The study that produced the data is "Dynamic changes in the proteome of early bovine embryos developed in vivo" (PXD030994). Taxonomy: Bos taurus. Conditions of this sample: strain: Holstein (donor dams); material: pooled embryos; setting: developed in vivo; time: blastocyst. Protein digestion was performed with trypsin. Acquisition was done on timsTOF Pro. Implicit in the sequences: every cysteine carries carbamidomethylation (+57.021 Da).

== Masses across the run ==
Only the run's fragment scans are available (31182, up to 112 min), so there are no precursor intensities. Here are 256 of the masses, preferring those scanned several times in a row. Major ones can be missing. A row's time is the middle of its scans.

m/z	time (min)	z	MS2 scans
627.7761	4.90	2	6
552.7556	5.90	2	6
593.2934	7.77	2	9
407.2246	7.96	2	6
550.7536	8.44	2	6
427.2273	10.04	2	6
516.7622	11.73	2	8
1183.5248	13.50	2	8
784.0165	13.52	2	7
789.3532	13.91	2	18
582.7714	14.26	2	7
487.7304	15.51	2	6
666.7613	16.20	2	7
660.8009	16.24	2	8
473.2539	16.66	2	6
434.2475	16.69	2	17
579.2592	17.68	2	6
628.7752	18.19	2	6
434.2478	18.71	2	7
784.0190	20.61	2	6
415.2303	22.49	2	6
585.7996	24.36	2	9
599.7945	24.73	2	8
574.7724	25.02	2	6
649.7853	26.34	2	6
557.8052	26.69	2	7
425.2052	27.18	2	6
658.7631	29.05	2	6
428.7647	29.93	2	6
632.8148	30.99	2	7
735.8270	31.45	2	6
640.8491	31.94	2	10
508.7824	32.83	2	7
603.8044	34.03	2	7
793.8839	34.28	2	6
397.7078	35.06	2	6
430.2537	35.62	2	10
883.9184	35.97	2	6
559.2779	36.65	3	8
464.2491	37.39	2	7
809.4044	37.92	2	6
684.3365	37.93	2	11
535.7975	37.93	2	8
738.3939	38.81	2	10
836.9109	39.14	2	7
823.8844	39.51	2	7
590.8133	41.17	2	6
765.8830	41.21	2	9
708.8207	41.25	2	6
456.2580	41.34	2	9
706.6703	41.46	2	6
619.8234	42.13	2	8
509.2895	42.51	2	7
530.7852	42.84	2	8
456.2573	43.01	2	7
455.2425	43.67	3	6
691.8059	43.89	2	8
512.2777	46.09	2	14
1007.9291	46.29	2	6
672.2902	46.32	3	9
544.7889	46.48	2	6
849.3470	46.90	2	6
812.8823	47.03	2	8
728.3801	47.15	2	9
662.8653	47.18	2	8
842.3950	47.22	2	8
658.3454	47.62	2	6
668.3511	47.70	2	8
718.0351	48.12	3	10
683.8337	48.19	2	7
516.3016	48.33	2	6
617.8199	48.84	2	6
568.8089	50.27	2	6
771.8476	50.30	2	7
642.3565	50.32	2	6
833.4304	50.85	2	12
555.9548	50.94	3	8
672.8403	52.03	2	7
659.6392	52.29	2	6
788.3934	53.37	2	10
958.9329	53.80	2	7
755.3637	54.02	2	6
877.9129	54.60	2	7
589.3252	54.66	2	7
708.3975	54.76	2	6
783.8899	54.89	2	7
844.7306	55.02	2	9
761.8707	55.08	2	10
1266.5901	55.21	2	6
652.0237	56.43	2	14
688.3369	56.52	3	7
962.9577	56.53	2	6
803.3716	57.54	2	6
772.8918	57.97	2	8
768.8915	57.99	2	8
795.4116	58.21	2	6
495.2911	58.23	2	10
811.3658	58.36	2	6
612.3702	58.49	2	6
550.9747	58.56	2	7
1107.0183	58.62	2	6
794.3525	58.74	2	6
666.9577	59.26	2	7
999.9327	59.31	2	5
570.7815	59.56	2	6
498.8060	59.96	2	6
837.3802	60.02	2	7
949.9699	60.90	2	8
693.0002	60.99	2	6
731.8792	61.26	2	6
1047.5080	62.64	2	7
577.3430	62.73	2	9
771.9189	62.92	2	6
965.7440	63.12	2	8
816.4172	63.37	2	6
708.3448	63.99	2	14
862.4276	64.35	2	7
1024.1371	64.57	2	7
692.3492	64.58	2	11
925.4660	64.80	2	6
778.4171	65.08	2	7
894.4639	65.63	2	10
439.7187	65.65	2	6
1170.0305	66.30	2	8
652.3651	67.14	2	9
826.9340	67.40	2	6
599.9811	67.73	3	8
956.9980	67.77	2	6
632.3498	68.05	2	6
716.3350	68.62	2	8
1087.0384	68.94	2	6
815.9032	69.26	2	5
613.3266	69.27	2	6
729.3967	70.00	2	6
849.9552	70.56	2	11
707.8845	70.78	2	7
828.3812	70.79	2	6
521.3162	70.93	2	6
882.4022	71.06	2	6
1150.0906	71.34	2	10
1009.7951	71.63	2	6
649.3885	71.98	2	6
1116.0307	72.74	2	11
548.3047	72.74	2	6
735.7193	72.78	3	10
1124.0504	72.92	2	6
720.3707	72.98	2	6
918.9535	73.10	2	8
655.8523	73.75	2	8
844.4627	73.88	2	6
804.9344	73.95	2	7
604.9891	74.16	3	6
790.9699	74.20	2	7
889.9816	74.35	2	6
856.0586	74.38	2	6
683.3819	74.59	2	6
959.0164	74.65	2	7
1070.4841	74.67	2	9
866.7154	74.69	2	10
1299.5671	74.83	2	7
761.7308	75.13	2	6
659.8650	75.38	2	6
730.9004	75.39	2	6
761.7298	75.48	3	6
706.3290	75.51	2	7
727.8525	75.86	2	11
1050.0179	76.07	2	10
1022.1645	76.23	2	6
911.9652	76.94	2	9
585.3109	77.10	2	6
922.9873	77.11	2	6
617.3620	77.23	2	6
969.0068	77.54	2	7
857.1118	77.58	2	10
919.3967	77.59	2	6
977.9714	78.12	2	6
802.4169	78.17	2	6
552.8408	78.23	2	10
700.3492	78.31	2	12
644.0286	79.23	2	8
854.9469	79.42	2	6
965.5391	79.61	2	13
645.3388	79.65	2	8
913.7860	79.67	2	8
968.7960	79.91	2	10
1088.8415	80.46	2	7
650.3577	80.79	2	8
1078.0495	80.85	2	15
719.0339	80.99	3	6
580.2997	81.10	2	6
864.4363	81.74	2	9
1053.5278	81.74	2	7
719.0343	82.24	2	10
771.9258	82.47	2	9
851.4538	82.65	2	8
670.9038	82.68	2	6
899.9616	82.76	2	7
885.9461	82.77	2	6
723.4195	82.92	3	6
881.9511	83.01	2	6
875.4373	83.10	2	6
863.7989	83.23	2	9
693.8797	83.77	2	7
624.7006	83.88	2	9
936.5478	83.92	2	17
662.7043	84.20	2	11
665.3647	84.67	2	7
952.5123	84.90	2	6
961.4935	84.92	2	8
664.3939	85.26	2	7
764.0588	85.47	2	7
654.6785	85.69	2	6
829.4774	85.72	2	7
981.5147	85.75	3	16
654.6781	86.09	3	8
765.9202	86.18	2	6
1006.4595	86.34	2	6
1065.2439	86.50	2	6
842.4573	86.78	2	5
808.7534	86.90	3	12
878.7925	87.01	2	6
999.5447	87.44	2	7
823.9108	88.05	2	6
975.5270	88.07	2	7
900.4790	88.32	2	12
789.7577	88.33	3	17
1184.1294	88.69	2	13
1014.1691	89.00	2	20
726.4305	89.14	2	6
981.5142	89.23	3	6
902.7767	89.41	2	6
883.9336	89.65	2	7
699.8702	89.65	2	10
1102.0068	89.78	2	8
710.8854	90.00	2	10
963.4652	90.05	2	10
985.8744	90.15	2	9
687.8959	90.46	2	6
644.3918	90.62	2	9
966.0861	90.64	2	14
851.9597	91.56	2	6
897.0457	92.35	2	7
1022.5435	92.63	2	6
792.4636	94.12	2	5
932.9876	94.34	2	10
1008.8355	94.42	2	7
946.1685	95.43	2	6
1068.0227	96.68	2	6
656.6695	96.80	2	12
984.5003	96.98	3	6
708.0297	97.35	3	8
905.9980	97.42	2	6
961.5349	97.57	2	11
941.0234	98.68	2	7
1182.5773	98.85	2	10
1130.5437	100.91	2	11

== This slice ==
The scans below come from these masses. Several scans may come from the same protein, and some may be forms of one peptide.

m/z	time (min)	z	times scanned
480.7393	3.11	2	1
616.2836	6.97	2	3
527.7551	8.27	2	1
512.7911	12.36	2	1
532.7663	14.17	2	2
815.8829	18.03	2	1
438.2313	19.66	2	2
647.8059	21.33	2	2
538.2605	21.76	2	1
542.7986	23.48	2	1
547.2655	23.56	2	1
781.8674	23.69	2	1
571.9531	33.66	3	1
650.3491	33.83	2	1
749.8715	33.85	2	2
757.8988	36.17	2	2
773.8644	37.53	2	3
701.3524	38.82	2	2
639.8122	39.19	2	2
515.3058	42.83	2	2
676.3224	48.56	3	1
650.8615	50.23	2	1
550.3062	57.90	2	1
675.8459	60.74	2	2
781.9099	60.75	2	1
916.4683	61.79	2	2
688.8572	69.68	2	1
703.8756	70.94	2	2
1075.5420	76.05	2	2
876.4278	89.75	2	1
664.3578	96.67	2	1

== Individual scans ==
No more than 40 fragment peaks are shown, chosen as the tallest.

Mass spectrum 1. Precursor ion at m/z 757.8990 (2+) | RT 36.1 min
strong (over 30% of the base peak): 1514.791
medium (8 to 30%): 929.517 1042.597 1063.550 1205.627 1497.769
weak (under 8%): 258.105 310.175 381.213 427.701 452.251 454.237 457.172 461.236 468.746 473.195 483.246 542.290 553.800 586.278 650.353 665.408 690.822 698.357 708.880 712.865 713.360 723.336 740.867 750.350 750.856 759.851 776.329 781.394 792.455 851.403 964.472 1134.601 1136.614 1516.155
Matched peaks:
m/z 310.18: y_2 +YK
m/z 381.21: y_3 +A
m/z 452.25: y_4 +A
m/z 792.46: y_7 +QLV
m/z 929.52: y_8 +H
m/z 1042.60: y_9 +I
m/z 650.35: y_11++ +EQ
m/z 473.20: b_4
m/z 586.28: b_5 +I
m/z 723.34: b_6 +H
m/z 851.40: b_7 +Q
m/z 964.47: b_8 +L
m/z 1063.55: b_9 +V
m/z 1134.60: b_10 +A
m/z 1205.63: b_11 +A
m/z 1514.79: precursor
Leading candidate: TNEQIHQLVAAYK, probability 99%
From: Annexin A6 (ANXA6, P79134)

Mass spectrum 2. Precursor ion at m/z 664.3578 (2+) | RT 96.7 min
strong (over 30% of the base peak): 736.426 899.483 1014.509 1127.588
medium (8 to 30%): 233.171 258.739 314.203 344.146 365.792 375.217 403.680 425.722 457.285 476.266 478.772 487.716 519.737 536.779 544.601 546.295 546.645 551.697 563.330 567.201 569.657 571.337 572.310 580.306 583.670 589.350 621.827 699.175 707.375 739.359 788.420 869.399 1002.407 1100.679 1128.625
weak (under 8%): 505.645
Matched peaks:
m/z 375.22: y_3 +DLK
m/z 476.27: y_4 +T
m/z 589.35: y_5 +L
m/z 736.43: y_6 +F
m/z 899.48: y_7 +Y
m/z 1014.51: y_8 +D
m/z 1127.59: y_9 +L
m/z 314.20: b_3 +SLL
m/z 739.36: b_6 +DYF
m/z 571.34: y_5-H2O
Leading candidate: SLLDYFLTDLK, probability 99%
From: Fructose-2,6-bisphosphatase TIGAR (TIGAR, Q1JQA7)

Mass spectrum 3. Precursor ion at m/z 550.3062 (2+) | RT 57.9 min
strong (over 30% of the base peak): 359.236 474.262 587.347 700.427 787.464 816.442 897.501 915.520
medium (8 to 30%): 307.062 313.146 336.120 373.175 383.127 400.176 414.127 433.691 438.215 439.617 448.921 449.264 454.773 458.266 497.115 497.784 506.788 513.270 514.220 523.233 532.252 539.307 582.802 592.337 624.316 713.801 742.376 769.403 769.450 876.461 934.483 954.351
Matched peaks:
m/z 359.24: y_3 +LAR
m/z 474.26: y_4 +D
m/z 587.35: y_5 +L
m/z 700.43: y_6 +L
m/z 787.46: y_7 +S
m/z 915.52: y_8 +Q
m/z 458.27: y_8++
m/z 506.79: y_9++ +P
m/z 313.15: b_3 +SPQ
m/z 400.18: b_4 +S
m/z 513.27: b_5 +L
m/z 769.45: y_7-H2O
m/z 897.50: y_8-H2O
m/z 449.26: y_8-H2O++
m/z 497.78: y_9-H2O++
Leading candidate: SPQSLLDLAR, probability 99%
From: non-specific serine/threonine protein kinase (TP53RK, A0AAA9TU86)

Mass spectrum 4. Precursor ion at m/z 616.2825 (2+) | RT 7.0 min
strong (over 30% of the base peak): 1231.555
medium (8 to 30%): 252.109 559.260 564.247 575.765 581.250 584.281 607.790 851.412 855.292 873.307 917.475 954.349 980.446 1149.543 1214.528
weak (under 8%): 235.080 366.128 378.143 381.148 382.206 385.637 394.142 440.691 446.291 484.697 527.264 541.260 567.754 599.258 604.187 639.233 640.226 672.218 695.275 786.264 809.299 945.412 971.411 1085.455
Matched peaks:
m/z 446.29: y_4
m/z 851.41: y_7 +EEM(+15.99)
m/z 980.45: y_8 +E
m/z 559.26: y_9++ +H
m/z 252.11: b_2 +NH
m/z 381.15: b_3 +E
m/z 639.23: b_5 +EE
m/z 786.26: b_6 +M(+15.99)
m/z 873.31: b_7 +S
m/z 1085.46: b_9 +VL
m/z 527.26: y_9-CH4SO++
m/z 235.08: b_2-NH3
m/z 809.30: b_7-CH4SO
m/z 855.29: b_7-H2O
m/z 954.35: b_8-H2O
m/z 584.28: precursor-CH4SO++
m/z 1231.56: precursor
Leading candidate: NHEEEM(+15.99)SVLK, probability 99%
From: Keratin, type I cytoskeletal 19 (KRT19, P08728) (or a close relative)

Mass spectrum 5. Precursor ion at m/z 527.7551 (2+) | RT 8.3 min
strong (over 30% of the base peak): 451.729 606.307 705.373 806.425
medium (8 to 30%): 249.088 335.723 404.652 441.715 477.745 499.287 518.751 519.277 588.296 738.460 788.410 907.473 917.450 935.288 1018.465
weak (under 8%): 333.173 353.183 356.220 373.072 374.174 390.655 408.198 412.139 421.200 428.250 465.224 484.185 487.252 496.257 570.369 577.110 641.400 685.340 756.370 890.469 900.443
Matched peaks:
m/z 333.17: y_3 +EGK
m/z 519.28: y_5 +SV
m/z 606.31: y_6 +S
m/z 705.37: y_7 +V
m/z 806.43: y_8 +T
m/z 907.47: y_9 +T
m/z 249.09: b_2 +M(+15.99)T
m/z 588.30: y_6-H2O
m/z 788.41: y_8-H2O
m/z 518.75: precursor-H2O++
Leading candidate: M(+15.99)TTVSSVEGK, probability 99%
From: Dihydrofolate reductase (DHFR, P00376)

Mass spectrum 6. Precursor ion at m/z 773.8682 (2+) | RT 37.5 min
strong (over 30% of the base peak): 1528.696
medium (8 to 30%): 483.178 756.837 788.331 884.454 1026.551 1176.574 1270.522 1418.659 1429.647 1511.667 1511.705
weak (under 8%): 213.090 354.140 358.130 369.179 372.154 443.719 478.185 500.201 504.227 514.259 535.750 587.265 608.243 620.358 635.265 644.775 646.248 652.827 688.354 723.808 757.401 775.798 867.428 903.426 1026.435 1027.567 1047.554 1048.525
Matched peaks:
m/z 884.45: y_7
m/z 1176.57: y_9 +EY
m/z 652.83: y_10++ +Q
m/z 1418.66: y_11 +N
m/z 500.20: b_4
m/z 867.43: y_7-NH3
m/z 354.14: b_3-NH3
m/z 483.18: b_4-NH3
m/z 646.25: b_5-NH3
m/z 1270.52: b_10-NH3
m/z 635.27: b_10-H2O++
Leading candidate: QNQEYQHLMDIK, probability 90%
From: Keratin, type I cytoskeletal 19 (KRT19, P08728) (or a close relative)

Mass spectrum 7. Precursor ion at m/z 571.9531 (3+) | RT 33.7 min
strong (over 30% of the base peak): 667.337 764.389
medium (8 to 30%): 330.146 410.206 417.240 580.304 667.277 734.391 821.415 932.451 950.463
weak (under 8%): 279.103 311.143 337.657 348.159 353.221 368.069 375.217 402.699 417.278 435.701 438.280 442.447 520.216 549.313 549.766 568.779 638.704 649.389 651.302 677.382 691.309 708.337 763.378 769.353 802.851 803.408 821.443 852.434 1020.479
Matched peaks:
m/z 417.24: y_3 +LER
m/z 580.30: y_4 +Y
m/z 667.34: y_5 +S
m/z 764.39: y_6 +P
m/z 549.31: b_5
m/z 734.39: b_7 +QG
m/z 821.42: b_8 +S
m/z 950.46: b_9 +E
m/z 763.38: y_13-H2O++
m/z 803.41: b_8-H2O
m/z 402.70: b_8-NH3++
m/z 932.45: b_9-H2O
Leading candidate: LGLHQQGSEPSYLER, probability 99%
From: WD repeat-containing protein 18 (WDR18, Q3SZD4)

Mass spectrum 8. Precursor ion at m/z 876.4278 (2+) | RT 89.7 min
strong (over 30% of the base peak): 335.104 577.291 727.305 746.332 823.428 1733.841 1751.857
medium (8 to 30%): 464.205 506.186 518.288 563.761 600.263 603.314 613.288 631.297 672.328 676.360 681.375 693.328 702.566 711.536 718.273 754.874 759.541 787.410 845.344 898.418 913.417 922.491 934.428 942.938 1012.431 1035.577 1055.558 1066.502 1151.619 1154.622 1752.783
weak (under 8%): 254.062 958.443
Matched peaks:
m/z 464.21: y_4
m/z 577.29: y_5 +I
m/z 676.36: y_6 +V
m/z 823.43: y_7 +F
m/z 922.49: y_8 +V
m/z 1035.58: y_9 +L
m/z 518.29: y_9++
m/z 335.10: b_3 +CSS
m/z 787.41: y_15-H2O++
m/z 1751.86: precursor
Leading candidate: CSSGPLDLVFVIDSSR, probability 90%
From: Matrilin-4 (MATN4, A0AAA9SCN4)

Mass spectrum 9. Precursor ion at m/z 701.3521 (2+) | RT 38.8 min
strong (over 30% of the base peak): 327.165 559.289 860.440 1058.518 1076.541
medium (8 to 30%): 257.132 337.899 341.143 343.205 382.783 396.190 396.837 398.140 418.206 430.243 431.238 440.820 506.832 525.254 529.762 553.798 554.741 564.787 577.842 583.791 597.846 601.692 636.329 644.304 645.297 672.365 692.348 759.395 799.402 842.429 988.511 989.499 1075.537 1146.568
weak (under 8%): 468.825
Matched peaks:
m/z 343.21: y_3 +APR
m/z 430.24: y_4 +S
m/z 559.29: y_5 +E
m/z 672.37: y_6 +L
m/z 759.40: y_7 +S
m/z 860.44: y_8 +T
m/z 988.51: y_9 +Q
m/z 1075.54: y_10 +S
m/z 1146.57: y_11 +A
m/z 327.17: b_4
m/z 842.43: y_8-H2O
m/z 1058.52: y_10-NH3
m/z 529.76: y_10-NH3++
m/z 564.79: y_11-H2O++
m/z 396.19: b_5-H2O
m/z 692.35: precursor-H2O++
m/z 1076.54: y_10 isotope
Leading candidate: (+42.01)-AAAASQTSLESAPR, probability 99%
From: Queuine tRNA-ribosyltransferase catalytic subunit 1 (QTRT1, F1MCU6)

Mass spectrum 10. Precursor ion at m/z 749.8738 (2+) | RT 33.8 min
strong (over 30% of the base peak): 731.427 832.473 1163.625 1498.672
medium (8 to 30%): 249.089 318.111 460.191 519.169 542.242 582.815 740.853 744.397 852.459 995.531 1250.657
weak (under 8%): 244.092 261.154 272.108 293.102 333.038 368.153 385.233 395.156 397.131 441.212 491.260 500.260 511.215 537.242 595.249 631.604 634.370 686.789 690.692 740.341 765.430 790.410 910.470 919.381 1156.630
Matched peaks:
m/z 634.37: y_6
m/z 731.43: y_7 +P
m/z 832.47: y_8 +T
m/z 995.53: y_9 +Y
m/z 1163.63: y_11 +PA
m/z 1250.66: y_12 +S
m/z 249.09: b_2 +M(+15.99)T
m/z 318.11: b_3-H2O
Leading candidate: M(+15.99)TSPAYTPLTTTAK, probability 90%
From: PPFIA binding protein 2 (PPFIBP2, F1N311)

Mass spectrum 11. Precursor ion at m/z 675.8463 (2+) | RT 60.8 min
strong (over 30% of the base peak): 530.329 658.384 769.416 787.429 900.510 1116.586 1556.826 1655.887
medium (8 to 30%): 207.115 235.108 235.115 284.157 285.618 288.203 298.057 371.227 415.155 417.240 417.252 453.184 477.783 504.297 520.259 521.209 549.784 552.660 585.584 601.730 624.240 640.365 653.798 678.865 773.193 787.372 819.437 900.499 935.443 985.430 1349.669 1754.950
Matched peaks:
m/z 288.20: y_2 +LR
m/z 417.24: y_3 +E
m/z 530.33: y_4 +I
m/z 658.38: y_5 +Q
m/z 787.43: y_6 +E
m/z 900.51: y_7 +L
m/z 1116.59: y_9 +SE
m/z 235.11: b_2 +FS
m/z 640.37: y_5-H2O
m/z 769.42: y_6-H2O
m/z 549.78: y_9-H2O++
m/z 207.12: a_2
Leading candidate: FSSELEQIELR, probability 99%
From: Translation machinery-associated protein 16 (TMA16, Q3T071)

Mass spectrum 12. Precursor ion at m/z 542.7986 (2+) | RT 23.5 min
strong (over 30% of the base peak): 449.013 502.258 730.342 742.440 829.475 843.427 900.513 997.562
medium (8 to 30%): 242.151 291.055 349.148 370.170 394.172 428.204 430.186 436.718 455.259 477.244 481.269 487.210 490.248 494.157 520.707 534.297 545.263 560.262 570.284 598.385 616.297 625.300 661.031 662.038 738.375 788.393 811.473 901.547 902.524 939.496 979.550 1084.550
Matched peaks:
m/z 598.39: y_5
m/z 742.44: y_7 +SG
m/z 829.48: y_8 +S
m/z 900.51: y_9 +A
m/z 997.56: y_10 +P
m/z 430.19: b_5
m/z 487.21: b_6 +G
m/z 811.47: y_8-H2O
m/z 979.55: y_10-H2O
m/z 534.30: precursor-NH3++
m/z 370.17: internal SGPQ
Leading candidate: SPASSGPQILK, probability 99%
From: Integrin alpha-5 (ITGA5, Q27977)

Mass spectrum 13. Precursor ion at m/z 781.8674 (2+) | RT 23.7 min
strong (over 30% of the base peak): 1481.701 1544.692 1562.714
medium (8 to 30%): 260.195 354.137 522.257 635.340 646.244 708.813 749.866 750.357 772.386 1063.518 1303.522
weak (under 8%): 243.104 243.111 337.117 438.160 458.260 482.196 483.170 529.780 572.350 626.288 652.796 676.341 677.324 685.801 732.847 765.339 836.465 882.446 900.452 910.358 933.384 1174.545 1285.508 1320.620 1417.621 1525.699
Matched peaks:
m/z 260.20: y_2 +IK
m/z 522.26: y_4 +M(+15.99)D
m/z 635.34: y_5 +L
m/z 900.45: y_7 +QH
m/z 1063.52: y_8 +Y
m/z 1320.62: y_10 +QE
m/z 1303.52: b_10
m/z 708.81: b_11++ +I
m/z 458.26: y_4-CH4SO
m/z 882.45: y_7-H2O
m/z 1174.55: y_9-H2O
m/z 354.14: b_3-NH3
m/z 482.20: b_4-H2O
m/z 646.24: b_5-NH3
m/z 1285.51: b_10-H2O
m/z 749.87: precursor-CH4SO++
m/z 1562.71: precursor
Leading candidate: QNQEYQHLM(+15.99)DIK, probability 99%
From: Keratin, type I cytoskeletal 19 (KRT19, P08728) (or a close relative)

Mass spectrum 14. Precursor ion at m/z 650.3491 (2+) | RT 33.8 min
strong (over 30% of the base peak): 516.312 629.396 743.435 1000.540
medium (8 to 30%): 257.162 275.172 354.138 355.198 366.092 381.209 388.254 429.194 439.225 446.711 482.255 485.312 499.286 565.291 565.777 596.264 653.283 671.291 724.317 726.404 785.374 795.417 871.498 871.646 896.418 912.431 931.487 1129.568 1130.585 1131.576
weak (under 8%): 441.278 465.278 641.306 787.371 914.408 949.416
Matched peaks:
m/z 275.17: y_2 +QK
m/z 388.25: y_3 +L
m/z 516.31: y_4 +Q
m/z 629.40: y_5 +L
m/z 743.44: y_6 +N
m/z 871.50: y_7 +Q
m/z 1000.54: y_8 +E
m/z 1129.57: y_9 +E
m/z 565.29: y_9++
m/z 429.19: b_4
m/z 671.29: b_6 +QN
m/z 912.43: b_8 +LQ
m/z 499.29: y_4-NH3
m/z 726.40: y_6-NH3
m/z 653.28: b_6-H2O
Leading candidate: GLEEQNLQLQK, probability 99%
From: Cingulin (CGN, F1MYN2)

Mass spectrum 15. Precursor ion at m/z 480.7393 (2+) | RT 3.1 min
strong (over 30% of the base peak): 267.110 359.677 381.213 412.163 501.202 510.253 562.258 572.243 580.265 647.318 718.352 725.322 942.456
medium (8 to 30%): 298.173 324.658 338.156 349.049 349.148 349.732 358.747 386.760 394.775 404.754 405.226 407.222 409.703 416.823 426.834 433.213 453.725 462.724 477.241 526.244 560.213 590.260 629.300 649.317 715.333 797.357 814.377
Matched peaks:
m/z 381.21: y_3 +YAK
m/z 510.25: y_4 +E
m/z 647.32: y_5 +H
m/z 718.35: y_6 +A
m/z 359.68: y_6++
m/z 580.27: b_5
m/z 814.38: b_7 +YA
m/z 629.30: y_5-H2O
m/z 407.22: y_7-H2O++
m/z 433.21: b_4-H2O
m/z 562.26: b_5-H2O
m/z 725.32: b_6-H2O
m/z 267.11: internal HE
Leading candidate: ELAHEYAK, probability 99%
From: ADP-ribosyl cyclase/cyclic ADP-ribose hydrolase 1 (CD38, Q9TTF5)

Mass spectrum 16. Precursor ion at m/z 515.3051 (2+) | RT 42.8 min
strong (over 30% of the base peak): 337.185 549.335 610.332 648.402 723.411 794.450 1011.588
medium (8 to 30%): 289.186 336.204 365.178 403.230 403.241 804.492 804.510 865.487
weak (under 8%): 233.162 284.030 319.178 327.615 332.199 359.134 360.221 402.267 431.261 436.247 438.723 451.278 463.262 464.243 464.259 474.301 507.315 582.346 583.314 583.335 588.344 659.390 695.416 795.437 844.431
Matched peaks:
m/z 289.19: y_3 +AAK
m/z 402.27: y_4 +I
m/z 549.34: y_5 +F
m/z 648.40: y_6 +V
m/z 804.49: y_8 +GV
m/z 451.28: y_9++ +P
m/z 365.18: b_4-NH3
m/z 463.26: b_5-H2O
m/z 464.24: b_5-NH3
m/z 610.33: b_6-H2O
m/z 723.41: b_7-H2O
m/z 794.45: b_8-H2O
m/z 795.44: b_8-NH3
m/z 865.49: b_9-H2O
m/z 403.23: internal GVVF
m/z 431.26: internal VFIA
Leading candidate: QPGVVFIAAK, probability 99%
From: Cathepsin D (CTSD, P80209)

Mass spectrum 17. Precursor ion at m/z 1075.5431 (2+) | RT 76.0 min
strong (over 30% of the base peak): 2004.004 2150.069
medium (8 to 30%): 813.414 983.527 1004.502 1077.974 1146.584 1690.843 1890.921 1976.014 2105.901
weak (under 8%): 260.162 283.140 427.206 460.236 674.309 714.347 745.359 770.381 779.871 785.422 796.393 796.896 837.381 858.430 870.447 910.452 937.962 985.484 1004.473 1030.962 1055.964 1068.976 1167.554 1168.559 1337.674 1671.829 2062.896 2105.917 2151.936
Matched peaks:
m/z 260.16: y_2 +IQ
m/z 460.24: y_4 +EA
m/z 1004.50: y_9
m/z 1167.55: y_10 +Y
m/z 1337.67: y_12 +GL
m/z 714.35: b_7
m/z 813.41: b_8 +V
m/z 870.45: b_9 +G
m/z 983.53: b_10 +L
m/z 1146.58: b_11 +Y
m/z 796.39: b_15++
m/z 1690.84: b_16 +V
m/z 910.45: b_17++ +E
m/z 1890.92: b_18 +A
m/z 2004.00: b_19 +I
m/z 785.42: a_8
m/z 1976.01: a_19
m/z 2150.07: precursor
m/z 283.14: internal PAN
m/z 674.31: internal PANYVE
m/z 796.90: b_15++ isotope
Leading candidate: GRLDSGQVGLYPANYVEAIQ, probability 99%
From: Protein kinase C and casein kinase substrate in neurons 2 (PACSIN2, Q1RMR9)

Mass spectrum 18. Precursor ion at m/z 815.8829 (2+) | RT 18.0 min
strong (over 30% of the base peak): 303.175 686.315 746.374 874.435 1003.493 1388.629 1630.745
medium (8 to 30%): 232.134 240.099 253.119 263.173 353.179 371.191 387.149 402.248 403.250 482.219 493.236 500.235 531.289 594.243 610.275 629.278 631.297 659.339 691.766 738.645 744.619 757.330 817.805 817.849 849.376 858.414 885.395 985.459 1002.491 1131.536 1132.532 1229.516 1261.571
Matched peaks:
m/z 303.18: y_3 +AGR
m/z 402.25: y_4 +V
m/z 531.29: y_5 +E
m/z 659.34: y_6 +Q
m/z 746.37: y_7 +S
m/z 874.44: y_8 +Q
m/z 1002.49: y_9 +Q
m/z 1131.54: y_10 +E
m/z 1388.63: y_12 +QE
m/z 371.19: b_3 +ELQ
m/z 500.24: b_4 +E
m/z 629.28: b_5 +E
m/z 757.33: b_6 +Q
m/z 885.40: b_7 +Q
m/z 1229.52: b_10 +SQE
m/z 985.46: y_9-NH3
m/z 493.24: y_9-NH3++
m/z 686.32: y_12-NH3++
m/z 353.18: b_3-H2O
m/z 482.22: b_4-H2O
m/z 387.15: internal QEE
m/z 1003.49: y_9 isotope
m/z 1132.53: y_10 isotope
Leading candidate: ELQEEQQSQEVAGR, probability 99%
From: Cingulin (CGN, F1MYN2)

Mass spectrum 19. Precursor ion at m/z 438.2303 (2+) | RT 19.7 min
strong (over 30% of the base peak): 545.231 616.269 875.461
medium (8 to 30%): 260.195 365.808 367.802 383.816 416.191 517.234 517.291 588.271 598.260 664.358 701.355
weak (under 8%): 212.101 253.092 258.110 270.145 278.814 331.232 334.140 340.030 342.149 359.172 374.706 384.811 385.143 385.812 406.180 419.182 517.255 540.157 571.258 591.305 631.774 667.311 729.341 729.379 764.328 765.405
Matched peaks:
m/z 260.20: y_2 +IK
m/z 331.23: y_3 +A
m/z 517.29: y_5 +GE
m/z 664.36: y_6 +F
m/z 212.10: b_2 +QT(-18.01)
m/z 359.17: b_3 +F
m/z 416.19: b_4 +G
m/z 545.23: b_5 +E
m/z 616.27: b_6 +A
m/z 729.34: b_7 +I
m/z 729.38: y_7-H2O
m/z 342.15: b_3-NH3
m/z 598.26: b_6-H2O
m/z 517.23: a_5
m/z 588.27: a_6
m/z 701.36: a_7
m/z 875.46: precursor
m/z 334.14: internal FGE
Leading candidate: QT(-18.01)FGEAIK, probability 80% or something unlisted, probability 20%
From: Cathepsin D (CTSD, P80209), if the peptide is right

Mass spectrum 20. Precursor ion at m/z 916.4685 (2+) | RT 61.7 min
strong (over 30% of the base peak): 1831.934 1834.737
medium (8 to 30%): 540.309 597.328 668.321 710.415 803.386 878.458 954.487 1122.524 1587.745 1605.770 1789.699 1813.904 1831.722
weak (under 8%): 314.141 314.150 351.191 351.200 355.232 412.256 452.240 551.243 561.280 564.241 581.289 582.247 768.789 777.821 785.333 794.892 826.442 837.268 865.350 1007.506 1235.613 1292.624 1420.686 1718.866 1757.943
Matched peaks:
m/z 351.20: y_3 +GFK
m/z 452.24: y_4 +T
m/z 581.29: y_5 +E
m/z 668.32: y_6 +S
m/z 878.46: y_8 +PL
m/z 1007.51: y_9 +E
m/z 1122.52: y_10 +D
m/z 1235.61: y_11 +I
m/z 1292.62: y_12 +G
m/z 1420.69: y_13 +Q
m/z 1605.77: y_15 +QG
m/z 803.39: y_15++
m/z 1718.87: y_16 +I
m/z 355.23: b_3 +IIQ
m/z 412.26: b_4 +G
m/z 540.31: b_5 +Q
m/z 597.33: b_6 +G
m/z 710.42: b_7 +I
m/z 954.49: b_9 +DE
m/z 1587.75: y_15-H2O
m/z 1831.93: precursor
Leading candidate: IIQGQGIDEPLSETGFK, probability 99%
From: Fructose-2,6-bisphosphatase TIGAR (TIGAR, Q1JQA7)

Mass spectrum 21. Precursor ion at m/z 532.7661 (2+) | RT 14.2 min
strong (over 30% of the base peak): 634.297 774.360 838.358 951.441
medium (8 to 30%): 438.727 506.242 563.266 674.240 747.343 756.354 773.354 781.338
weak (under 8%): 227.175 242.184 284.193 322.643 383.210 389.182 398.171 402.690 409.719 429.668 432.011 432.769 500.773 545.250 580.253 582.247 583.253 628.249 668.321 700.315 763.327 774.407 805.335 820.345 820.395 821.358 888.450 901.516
Matched peaks:
m/z 506.24: y_4
m/z 563.27: y_5 +G
m/z 634.30: y_6 +A
m/z 781.34: y_7 +M(+15.99)
m/z 838.36: y_8 +G
m/z 951.44: y_9 +L
m/z 227.18: b_2 +LL
m/z 284.19: b_3 +G
m/z 545.25: y_5-H2O
m/z 763.33: y_7-H2O
m/z 774.36: y_8-CH4SO
m/z 820.35: y_8-H2O
m/z 389.18: internal LGM(+15.99)A
Leading candidate: LLGM(+15.99)AGTEEK, probability 99%
From: Vesicle transport through interaction with t-SNAREs homolog 1B (VTI1B, Q2KIU0)

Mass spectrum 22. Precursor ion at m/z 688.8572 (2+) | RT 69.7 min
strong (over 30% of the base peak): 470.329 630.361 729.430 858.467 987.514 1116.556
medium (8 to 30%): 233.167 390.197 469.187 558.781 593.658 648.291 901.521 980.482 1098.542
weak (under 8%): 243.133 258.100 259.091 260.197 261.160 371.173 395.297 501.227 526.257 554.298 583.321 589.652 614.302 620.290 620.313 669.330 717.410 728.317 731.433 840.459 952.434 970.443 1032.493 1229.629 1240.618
Matched peaks:
m/z 260.20: y_2 +LK
m/z 470.33: y_4 +PL
m/z 630.36: y_5 +C
m/z 729.43: y_6 +V
m/z 858.47: y_7 +E
m/z 987.51: y_8 +E
m/z 1116.56: y_9 +E
m/z 558.78: y_9++
m/z 1229.63: y_10 +L
m/z 261.16: b_2 +FL
m/z 390.20: b_3 +E
m/z 648.29: b_5 +EE
m/z 840.46: y_7-H2O
m/z 1098.54: y_9-H2O
m/z 501.23: b_4-H2O
m/z 233.17: a_2
m/z 620.29: a_5
m/z 243.13: internal LE
m/z 259.09: internal EE
m/z 371.17: internal CPL
Leading candidate: FLEEEVCPLLK, probability 90%

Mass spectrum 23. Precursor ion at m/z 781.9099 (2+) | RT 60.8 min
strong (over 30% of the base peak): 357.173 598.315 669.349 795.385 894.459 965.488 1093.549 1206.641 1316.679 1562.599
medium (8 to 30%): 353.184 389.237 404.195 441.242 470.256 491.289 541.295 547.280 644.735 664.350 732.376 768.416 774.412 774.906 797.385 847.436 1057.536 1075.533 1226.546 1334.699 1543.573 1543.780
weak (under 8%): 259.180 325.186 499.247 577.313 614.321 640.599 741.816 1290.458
Matched peaks:
m/z 389.24: y_3 +LEK
m/z 577.31: y_5 +ST
m/z 664.35: y_6 +S
m/z 795.39: y_7 +M
m/z 894.46: y_8 +V
m/z 965.49: y_9 +A
m/z 1093.55: y_10 +Q
m/z 547.28: y_10++
m/z 1206.64: y_11 +L
m/z 1334.70: y_12 +Q
m/z 732.38: y_13++ +E
m/z 357.17: b_3 +VEQ
m/z 470.26: b_4 +L
m/z 598.32: b_5 +Q
m/z 669.35: b_6 +A
m/z 768.42: b_7 +V
m/z 1075.53: y_10-H2O
m/z 1316.68: y_12-H2O
m/z 441.24: internal QLQA
m/z 499.25: internal EQLQ
Leading candidate: VEQLQAVMSSTLEK, probability 99%
From: WD repeat-containing protein 18 (WDR18, Q3SZD4)

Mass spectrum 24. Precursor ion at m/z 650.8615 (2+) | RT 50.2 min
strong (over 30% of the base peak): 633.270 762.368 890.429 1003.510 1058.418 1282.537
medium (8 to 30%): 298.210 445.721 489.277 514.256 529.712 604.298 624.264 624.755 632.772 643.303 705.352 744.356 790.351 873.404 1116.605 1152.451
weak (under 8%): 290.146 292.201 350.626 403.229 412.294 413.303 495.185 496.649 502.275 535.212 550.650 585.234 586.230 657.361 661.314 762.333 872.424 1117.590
Matched peaks:
m/z 489.28: y_4
m/z 604.30: y_5 +D
m/z 705.35: y_6 +T
m/z 762.37: y_7 +G
m/z 890.43: y_8 +Q
m/z 445.72: y_8++
m/z 1003.51: y_9 +L
m/z 1116.61: y_10 +L
m/z 298.21: b_3 +ALL
m/z 744.36: y_7-H2O
m/z 872.42: y_8-H2O
m/z 873.40: y_8-NH3
Leading candidate: ALLLQGTDSLNR, probability 99%
From: Vesicle transport through interaction with t-SNAREs homolog 1B (VTI1B, Q2KIU0)

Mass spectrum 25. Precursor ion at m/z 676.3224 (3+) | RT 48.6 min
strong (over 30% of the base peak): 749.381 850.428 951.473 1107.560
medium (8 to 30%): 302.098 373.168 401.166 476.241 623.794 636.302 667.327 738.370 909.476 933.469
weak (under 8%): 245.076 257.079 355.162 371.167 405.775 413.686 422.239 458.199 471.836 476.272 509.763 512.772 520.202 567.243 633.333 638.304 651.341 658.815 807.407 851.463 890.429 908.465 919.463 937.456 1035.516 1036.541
Matched peaks: none
Leading candidate: not identified

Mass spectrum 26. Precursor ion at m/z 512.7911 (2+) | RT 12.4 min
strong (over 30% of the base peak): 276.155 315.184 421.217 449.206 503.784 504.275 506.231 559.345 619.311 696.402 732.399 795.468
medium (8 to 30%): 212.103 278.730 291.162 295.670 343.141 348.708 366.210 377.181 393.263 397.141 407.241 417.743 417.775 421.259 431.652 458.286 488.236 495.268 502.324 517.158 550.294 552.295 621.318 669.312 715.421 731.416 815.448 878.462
Matched peaks:
m/z 276.16: y_2 +EK
m/z 502.32: y_4 +IL
m/z 559.35: y_5 +G
m/z 696.40: y_6 +H
m/z 348.71: y_6++
m/z 795.47: y_7 +V
m/z 878.46: b_8
m/z 212.10: b_2-H2O
m/z 449.21: b_4-NH3
m/z 506.23: b_5-NH3
m/z 619.31: b_6-NH3
m/z 731.42: b_7-H2O
m/z 732.40: b_7-NH3
m/z 366.21: b_7-H2O++
m/z 503.78: precursor-H2O++
m/z 504.28: precursor-NH3++
m/z 407.24: internal VHGI
m/z 421.26: internal HGIL
Leading candidate: QTVHGILEK, probability 99%
From: Fructose-2,6-bisphosphatase TIGAR (TIGAR, Q1JQA7)

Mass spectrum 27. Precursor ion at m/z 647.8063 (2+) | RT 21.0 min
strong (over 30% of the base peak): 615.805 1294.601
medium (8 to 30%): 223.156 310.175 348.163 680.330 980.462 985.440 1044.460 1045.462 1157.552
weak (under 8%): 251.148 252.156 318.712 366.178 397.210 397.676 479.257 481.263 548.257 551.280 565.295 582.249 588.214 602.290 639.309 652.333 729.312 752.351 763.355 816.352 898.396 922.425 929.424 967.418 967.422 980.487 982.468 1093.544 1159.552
Matched peaks:
m/z 310.18: y_2 +YK
m/z 397.21: y_3 +S
m/z 729.31: y_6 +NM(+15.99)A
m/z 816.35: y_7 +S
m/z 929.42: y_8 +L
m/z 1044.46: y_9 +D
m/z 1157.55: y_10 +L
m/z 251.15: b_2 +HL
m/z 366.18: b_3 +D
m/z 479.26: b_4 +L
m/z 680.33: b_6 +SN
m/z 898.40: b_8 +M(+15.99)A
m/z 985.44: b_9 +S
m/z 551.28: y_5-CH4SO
m/z 752.35: y_7-CH4SO
m/z 980.46: y_9-CH4SO
m/z 1093.54: y_10-CH4SO
m/z 348.16: b_3-H2O
m/z 967.42: b_9-H2O
m/z 223.16: a_2
m/z 652.33: a_6
m/z 615.81: precursor-CH4SO++
m/z 1294.60: precursor
Leading candidate: HLDLSNM(+15.99)ASYK, probability 99%
From: Protein kinase C and casein kinase substrate in neurons 2 (PACSIN2, Q1RMR9)

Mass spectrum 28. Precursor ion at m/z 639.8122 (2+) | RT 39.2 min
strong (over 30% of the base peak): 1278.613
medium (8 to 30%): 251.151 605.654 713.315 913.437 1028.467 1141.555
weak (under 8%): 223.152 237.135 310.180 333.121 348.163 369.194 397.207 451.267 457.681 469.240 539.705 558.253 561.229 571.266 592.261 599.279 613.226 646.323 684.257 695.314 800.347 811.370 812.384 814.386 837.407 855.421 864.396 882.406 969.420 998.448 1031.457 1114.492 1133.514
Relative to scan 27, this peptide measures about 15.99 Da lighter. The peaks in common include scan 27's b_2, y_2 and y_3. Moved by the same mass: that scan's b_8 to 882.41, y_6 to 713.32, y_7 to 800.35, y_8 to 913.44, y_9 to 1028.47.
Matched peaks:
m/z 310.18: y_2 +YK
m/z 397.21: y_3 +S
m/z 599.28: y_5 +MA
m/z 713.32: y_6 +N
m/z 800.35: y_7 +S
m/z 913.44: y_8 +L
m/z 1028.47: y_9 +D
m/z 1141.56: y_10 +L
m/z 571.27: y_10++
m/z 251.15: b_2 +HL
m/z 811.37: b_7
m/z 882.41: b_8 +A
m/z 969.42: b_9 +S
m/z 695.31: y_6-H2O
m/z 348.16: b_3-H2O
m/z 864.40: b_8-H2O
m/z 1114.49: b_10-H2O
m/z 558.25: b_10-NH3++
m/z 223.15: a_2
m/z 1278.61: precursor
m/z 333.12: internal SNM
Leading candidate: HLDLSNMASYK, probability 99%
From: Protein kinase C and casein kinase substrate in neurons 2 (PACSIN2, Q1RMR9)

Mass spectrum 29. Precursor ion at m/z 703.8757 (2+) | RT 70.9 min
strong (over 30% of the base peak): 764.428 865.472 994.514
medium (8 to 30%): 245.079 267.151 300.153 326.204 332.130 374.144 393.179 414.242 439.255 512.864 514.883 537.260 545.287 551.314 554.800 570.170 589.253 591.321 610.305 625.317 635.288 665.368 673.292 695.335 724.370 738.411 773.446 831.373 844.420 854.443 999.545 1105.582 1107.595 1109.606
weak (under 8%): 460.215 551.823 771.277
Matched peaks:
m/z 551.31: y_4
m/z 764.43: y_6 +VN
m/z 865.47: y_7 +T
m/z 994.51: y_8 +E
m/z 1107.60: y_9 +L
m/z 300.15: b_3 +DAL
m/z 625.32: b_6-H2O
Leading candidate: DALLETVNYLQK, probability 99%
From: GRIP and coiled-coil domain containing 2 (GCC2, E1BB16)

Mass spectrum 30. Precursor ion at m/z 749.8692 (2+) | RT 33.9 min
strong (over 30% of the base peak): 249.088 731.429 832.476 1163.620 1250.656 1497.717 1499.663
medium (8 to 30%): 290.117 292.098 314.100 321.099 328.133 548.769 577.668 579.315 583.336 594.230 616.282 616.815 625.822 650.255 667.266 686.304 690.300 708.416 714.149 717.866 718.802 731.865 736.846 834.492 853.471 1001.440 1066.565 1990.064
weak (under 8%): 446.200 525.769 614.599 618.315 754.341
The same precursor as scan 10 and at about the same time. The peaks in common include scan 10's b_2, y_7, y_8, y_11 and y_12.
Matched peaks:
m/z 731.43: y_7
m/z 832.48: y_8 +T
m/z 1066.57: y_10 +AY
m/z 1163.62: y_11 +P
m/z 1250.66: y_12 +S
m/z 625.82: y_12++
m/z 249.09: b_2 +M(+15.99)T
m/z 667.27: b_6
m/z 616.82: y_12-H2O++
m/z 717.87: precursor-CH4SO++
Leading candidate: M(+15.99)TSPAYTPLTTTAK, probability 90%
From: PPFIA binding protein 2 (PPFIBP2, F1N311)

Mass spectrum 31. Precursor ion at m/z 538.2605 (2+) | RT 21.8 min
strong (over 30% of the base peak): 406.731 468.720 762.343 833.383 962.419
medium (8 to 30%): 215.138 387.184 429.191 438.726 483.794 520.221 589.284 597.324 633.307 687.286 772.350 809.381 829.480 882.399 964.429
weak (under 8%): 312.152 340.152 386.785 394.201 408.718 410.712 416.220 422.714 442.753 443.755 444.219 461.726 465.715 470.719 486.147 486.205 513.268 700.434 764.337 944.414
Matched peaks:
m/z 520.22: y_4
m/z 633.31: y_5 +L
m/z 762.34: y_6 +E
m/z 833.38: y_7 +A
m/z 962.42: y_8 +E
m/z 387.18: y_3-H2O
m/z 944.41: y_8-H2O
m/z 215.14: a_2
Leading candidate: LEAELDEEK, probability 99%
From: Cingulin (CGN, F1MYN2)

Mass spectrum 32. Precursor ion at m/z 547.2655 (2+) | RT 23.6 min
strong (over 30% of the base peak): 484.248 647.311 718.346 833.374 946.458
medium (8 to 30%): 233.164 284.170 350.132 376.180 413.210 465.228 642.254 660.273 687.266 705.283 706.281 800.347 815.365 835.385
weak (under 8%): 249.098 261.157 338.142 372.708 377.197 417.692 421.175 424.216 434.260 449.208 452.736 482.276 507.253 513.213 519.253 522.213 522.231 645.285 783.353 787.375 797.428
Matched peaks:
m/z 284.17: y_2 +HK
m/z 413.21: y_3 +E
m/z 484.25: y_4 +A
m/z 647.31: y_5 +Y
m/z 718.35: y_6 +A
m/z 833.37: y_7 +D
m/z 946.46: y_8 +L
m/z 261.16: b_2 +FL
m/z 376.18: b_3 +D
m/z 815.37: y_7-H2O
m/z 233.16: a_2
m/z 338.14: internal AEH
m/z 350.13: internal DAY
Leading candidate: FLDAYAEHK, probability 99%
From: Lysosomal acid glucosylceramidase (GBA1, Q2KHZ8)

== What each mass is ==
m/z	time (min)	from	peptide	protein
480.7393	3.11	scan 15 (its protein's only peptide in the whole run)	ELAHEYAK	CD38 (rests on one peptide)
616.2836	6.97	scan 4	NHEEEM(+15.99)SVLK	KRT19 (or a close relative)
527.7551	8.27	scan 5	M(+15.99)TTVSSVEGK	DHFR
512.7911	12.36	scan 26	QTVHGILEK	TIGAR
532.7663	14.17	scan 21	LLGM(+15.99)AGTEEK	VTI1B
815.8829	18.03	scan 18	ELQEEQQSQEVAGR	CGN
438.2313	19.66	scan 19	QT(-18.01)FGEAIK (uncertain)	CTSD, if the peptide is right
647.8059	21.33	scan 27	HLDLSNM(+15.99)ASYK	PACSIN2
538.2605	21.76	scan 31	LEAELDEEK	CGN
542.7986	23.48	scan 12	SPASSGPQILK	ITGA5
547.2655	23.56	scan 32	FLDAYAEHK	GBA1
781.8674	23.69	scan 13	QNQEYQHLM(+15.99)DIK	KRT19 (or a close relative)
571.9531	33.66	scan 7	LGLHQQGSEPSYLER	WDR18
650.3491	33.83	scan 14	GLEEQNLQLQK	CGN
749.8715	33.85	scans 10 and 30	M(+15.99)TSPAYTPLTTTAK	PPFIBP2
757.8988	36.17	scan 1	TNEQIHQLVAAYK	ANXA6
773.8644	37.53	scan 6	QNQEYQHLMDIK	KRT19 (or a close relative)
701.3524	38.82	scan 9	(+42.01)-AAAASQTSLESAPR	QTRT1
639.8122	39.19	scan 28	HLDLSNMASYK	PACSIN2
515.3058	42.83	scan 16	QPGVVFIAAK	CTSD
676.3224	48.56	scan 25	no label	-
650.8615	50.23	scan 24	ALLLQGTDSLNR	VTI1B
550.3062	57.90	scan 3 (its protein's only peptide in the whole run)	SPQSLLDLAR	TP53RK (rests on one peptide)
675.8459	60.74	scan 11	FSSELEQIELR	TMA16
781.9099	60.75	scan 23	VEQLQAVMSSTLEK	WDR18
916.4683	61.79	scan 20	IIQGQGIDEPLSETGFK	TIGAR
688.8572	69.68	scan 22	FLEEEVCPLLK	-
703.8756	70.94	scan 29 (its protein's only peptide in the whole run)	DALLETVNYLQK	GCC2 (rests on one peptide)
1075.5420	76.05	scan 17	GRLDSGQVGLYPANYVEAIQ	PACSIN2
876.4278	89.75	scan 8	CSSGPLDLVFVIDSSR	MATN4
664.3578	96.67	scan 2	SLLDYFLTDLK	TIGAR

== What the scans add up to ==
- Scans 2, 20 and 26: 3 peptides of Fructose-2,6-bisphosphatase TIGAR (TIGAR, Q1JQA7). These scans cover residues 21-37, 64-72 and 204-214 of its 270 residues.
- Scans 4, 6 and 13: 2 peptides of Keratin, type I cytoskeletal 19 (KRT19, P08728). These scans cover residues 216-225 and 358-369 of its 399 residues.
- Scans 7 and 23: 2 peptides of WD repeat-containing protein 18 (WDR18, Q3SZD4). These scans cover residues 361-389 of its 432 residues.
- Scans 14, 18 and 31: 3 peptides of Cingulin (CGN, F1MYN2). These scans cover residues 652-665, 684-694 and 980-988 of its 1209 residues.
- Scans 17, 27 and 28: 2 peptides of Protein kinase C and casein kinase substrate in neurons 2 (PACSIN2, Q1RMR9). These scans cover residues 254-264 and 467-486 of its 486 residues.
- Scans 21 and 24: 2 peptides of Vesicle transport through interaction with t-SNAREs homolog 1B (VTI1B, Q2KIU0). These scans cover residues 32-41 and 130-141 of its 232 residues.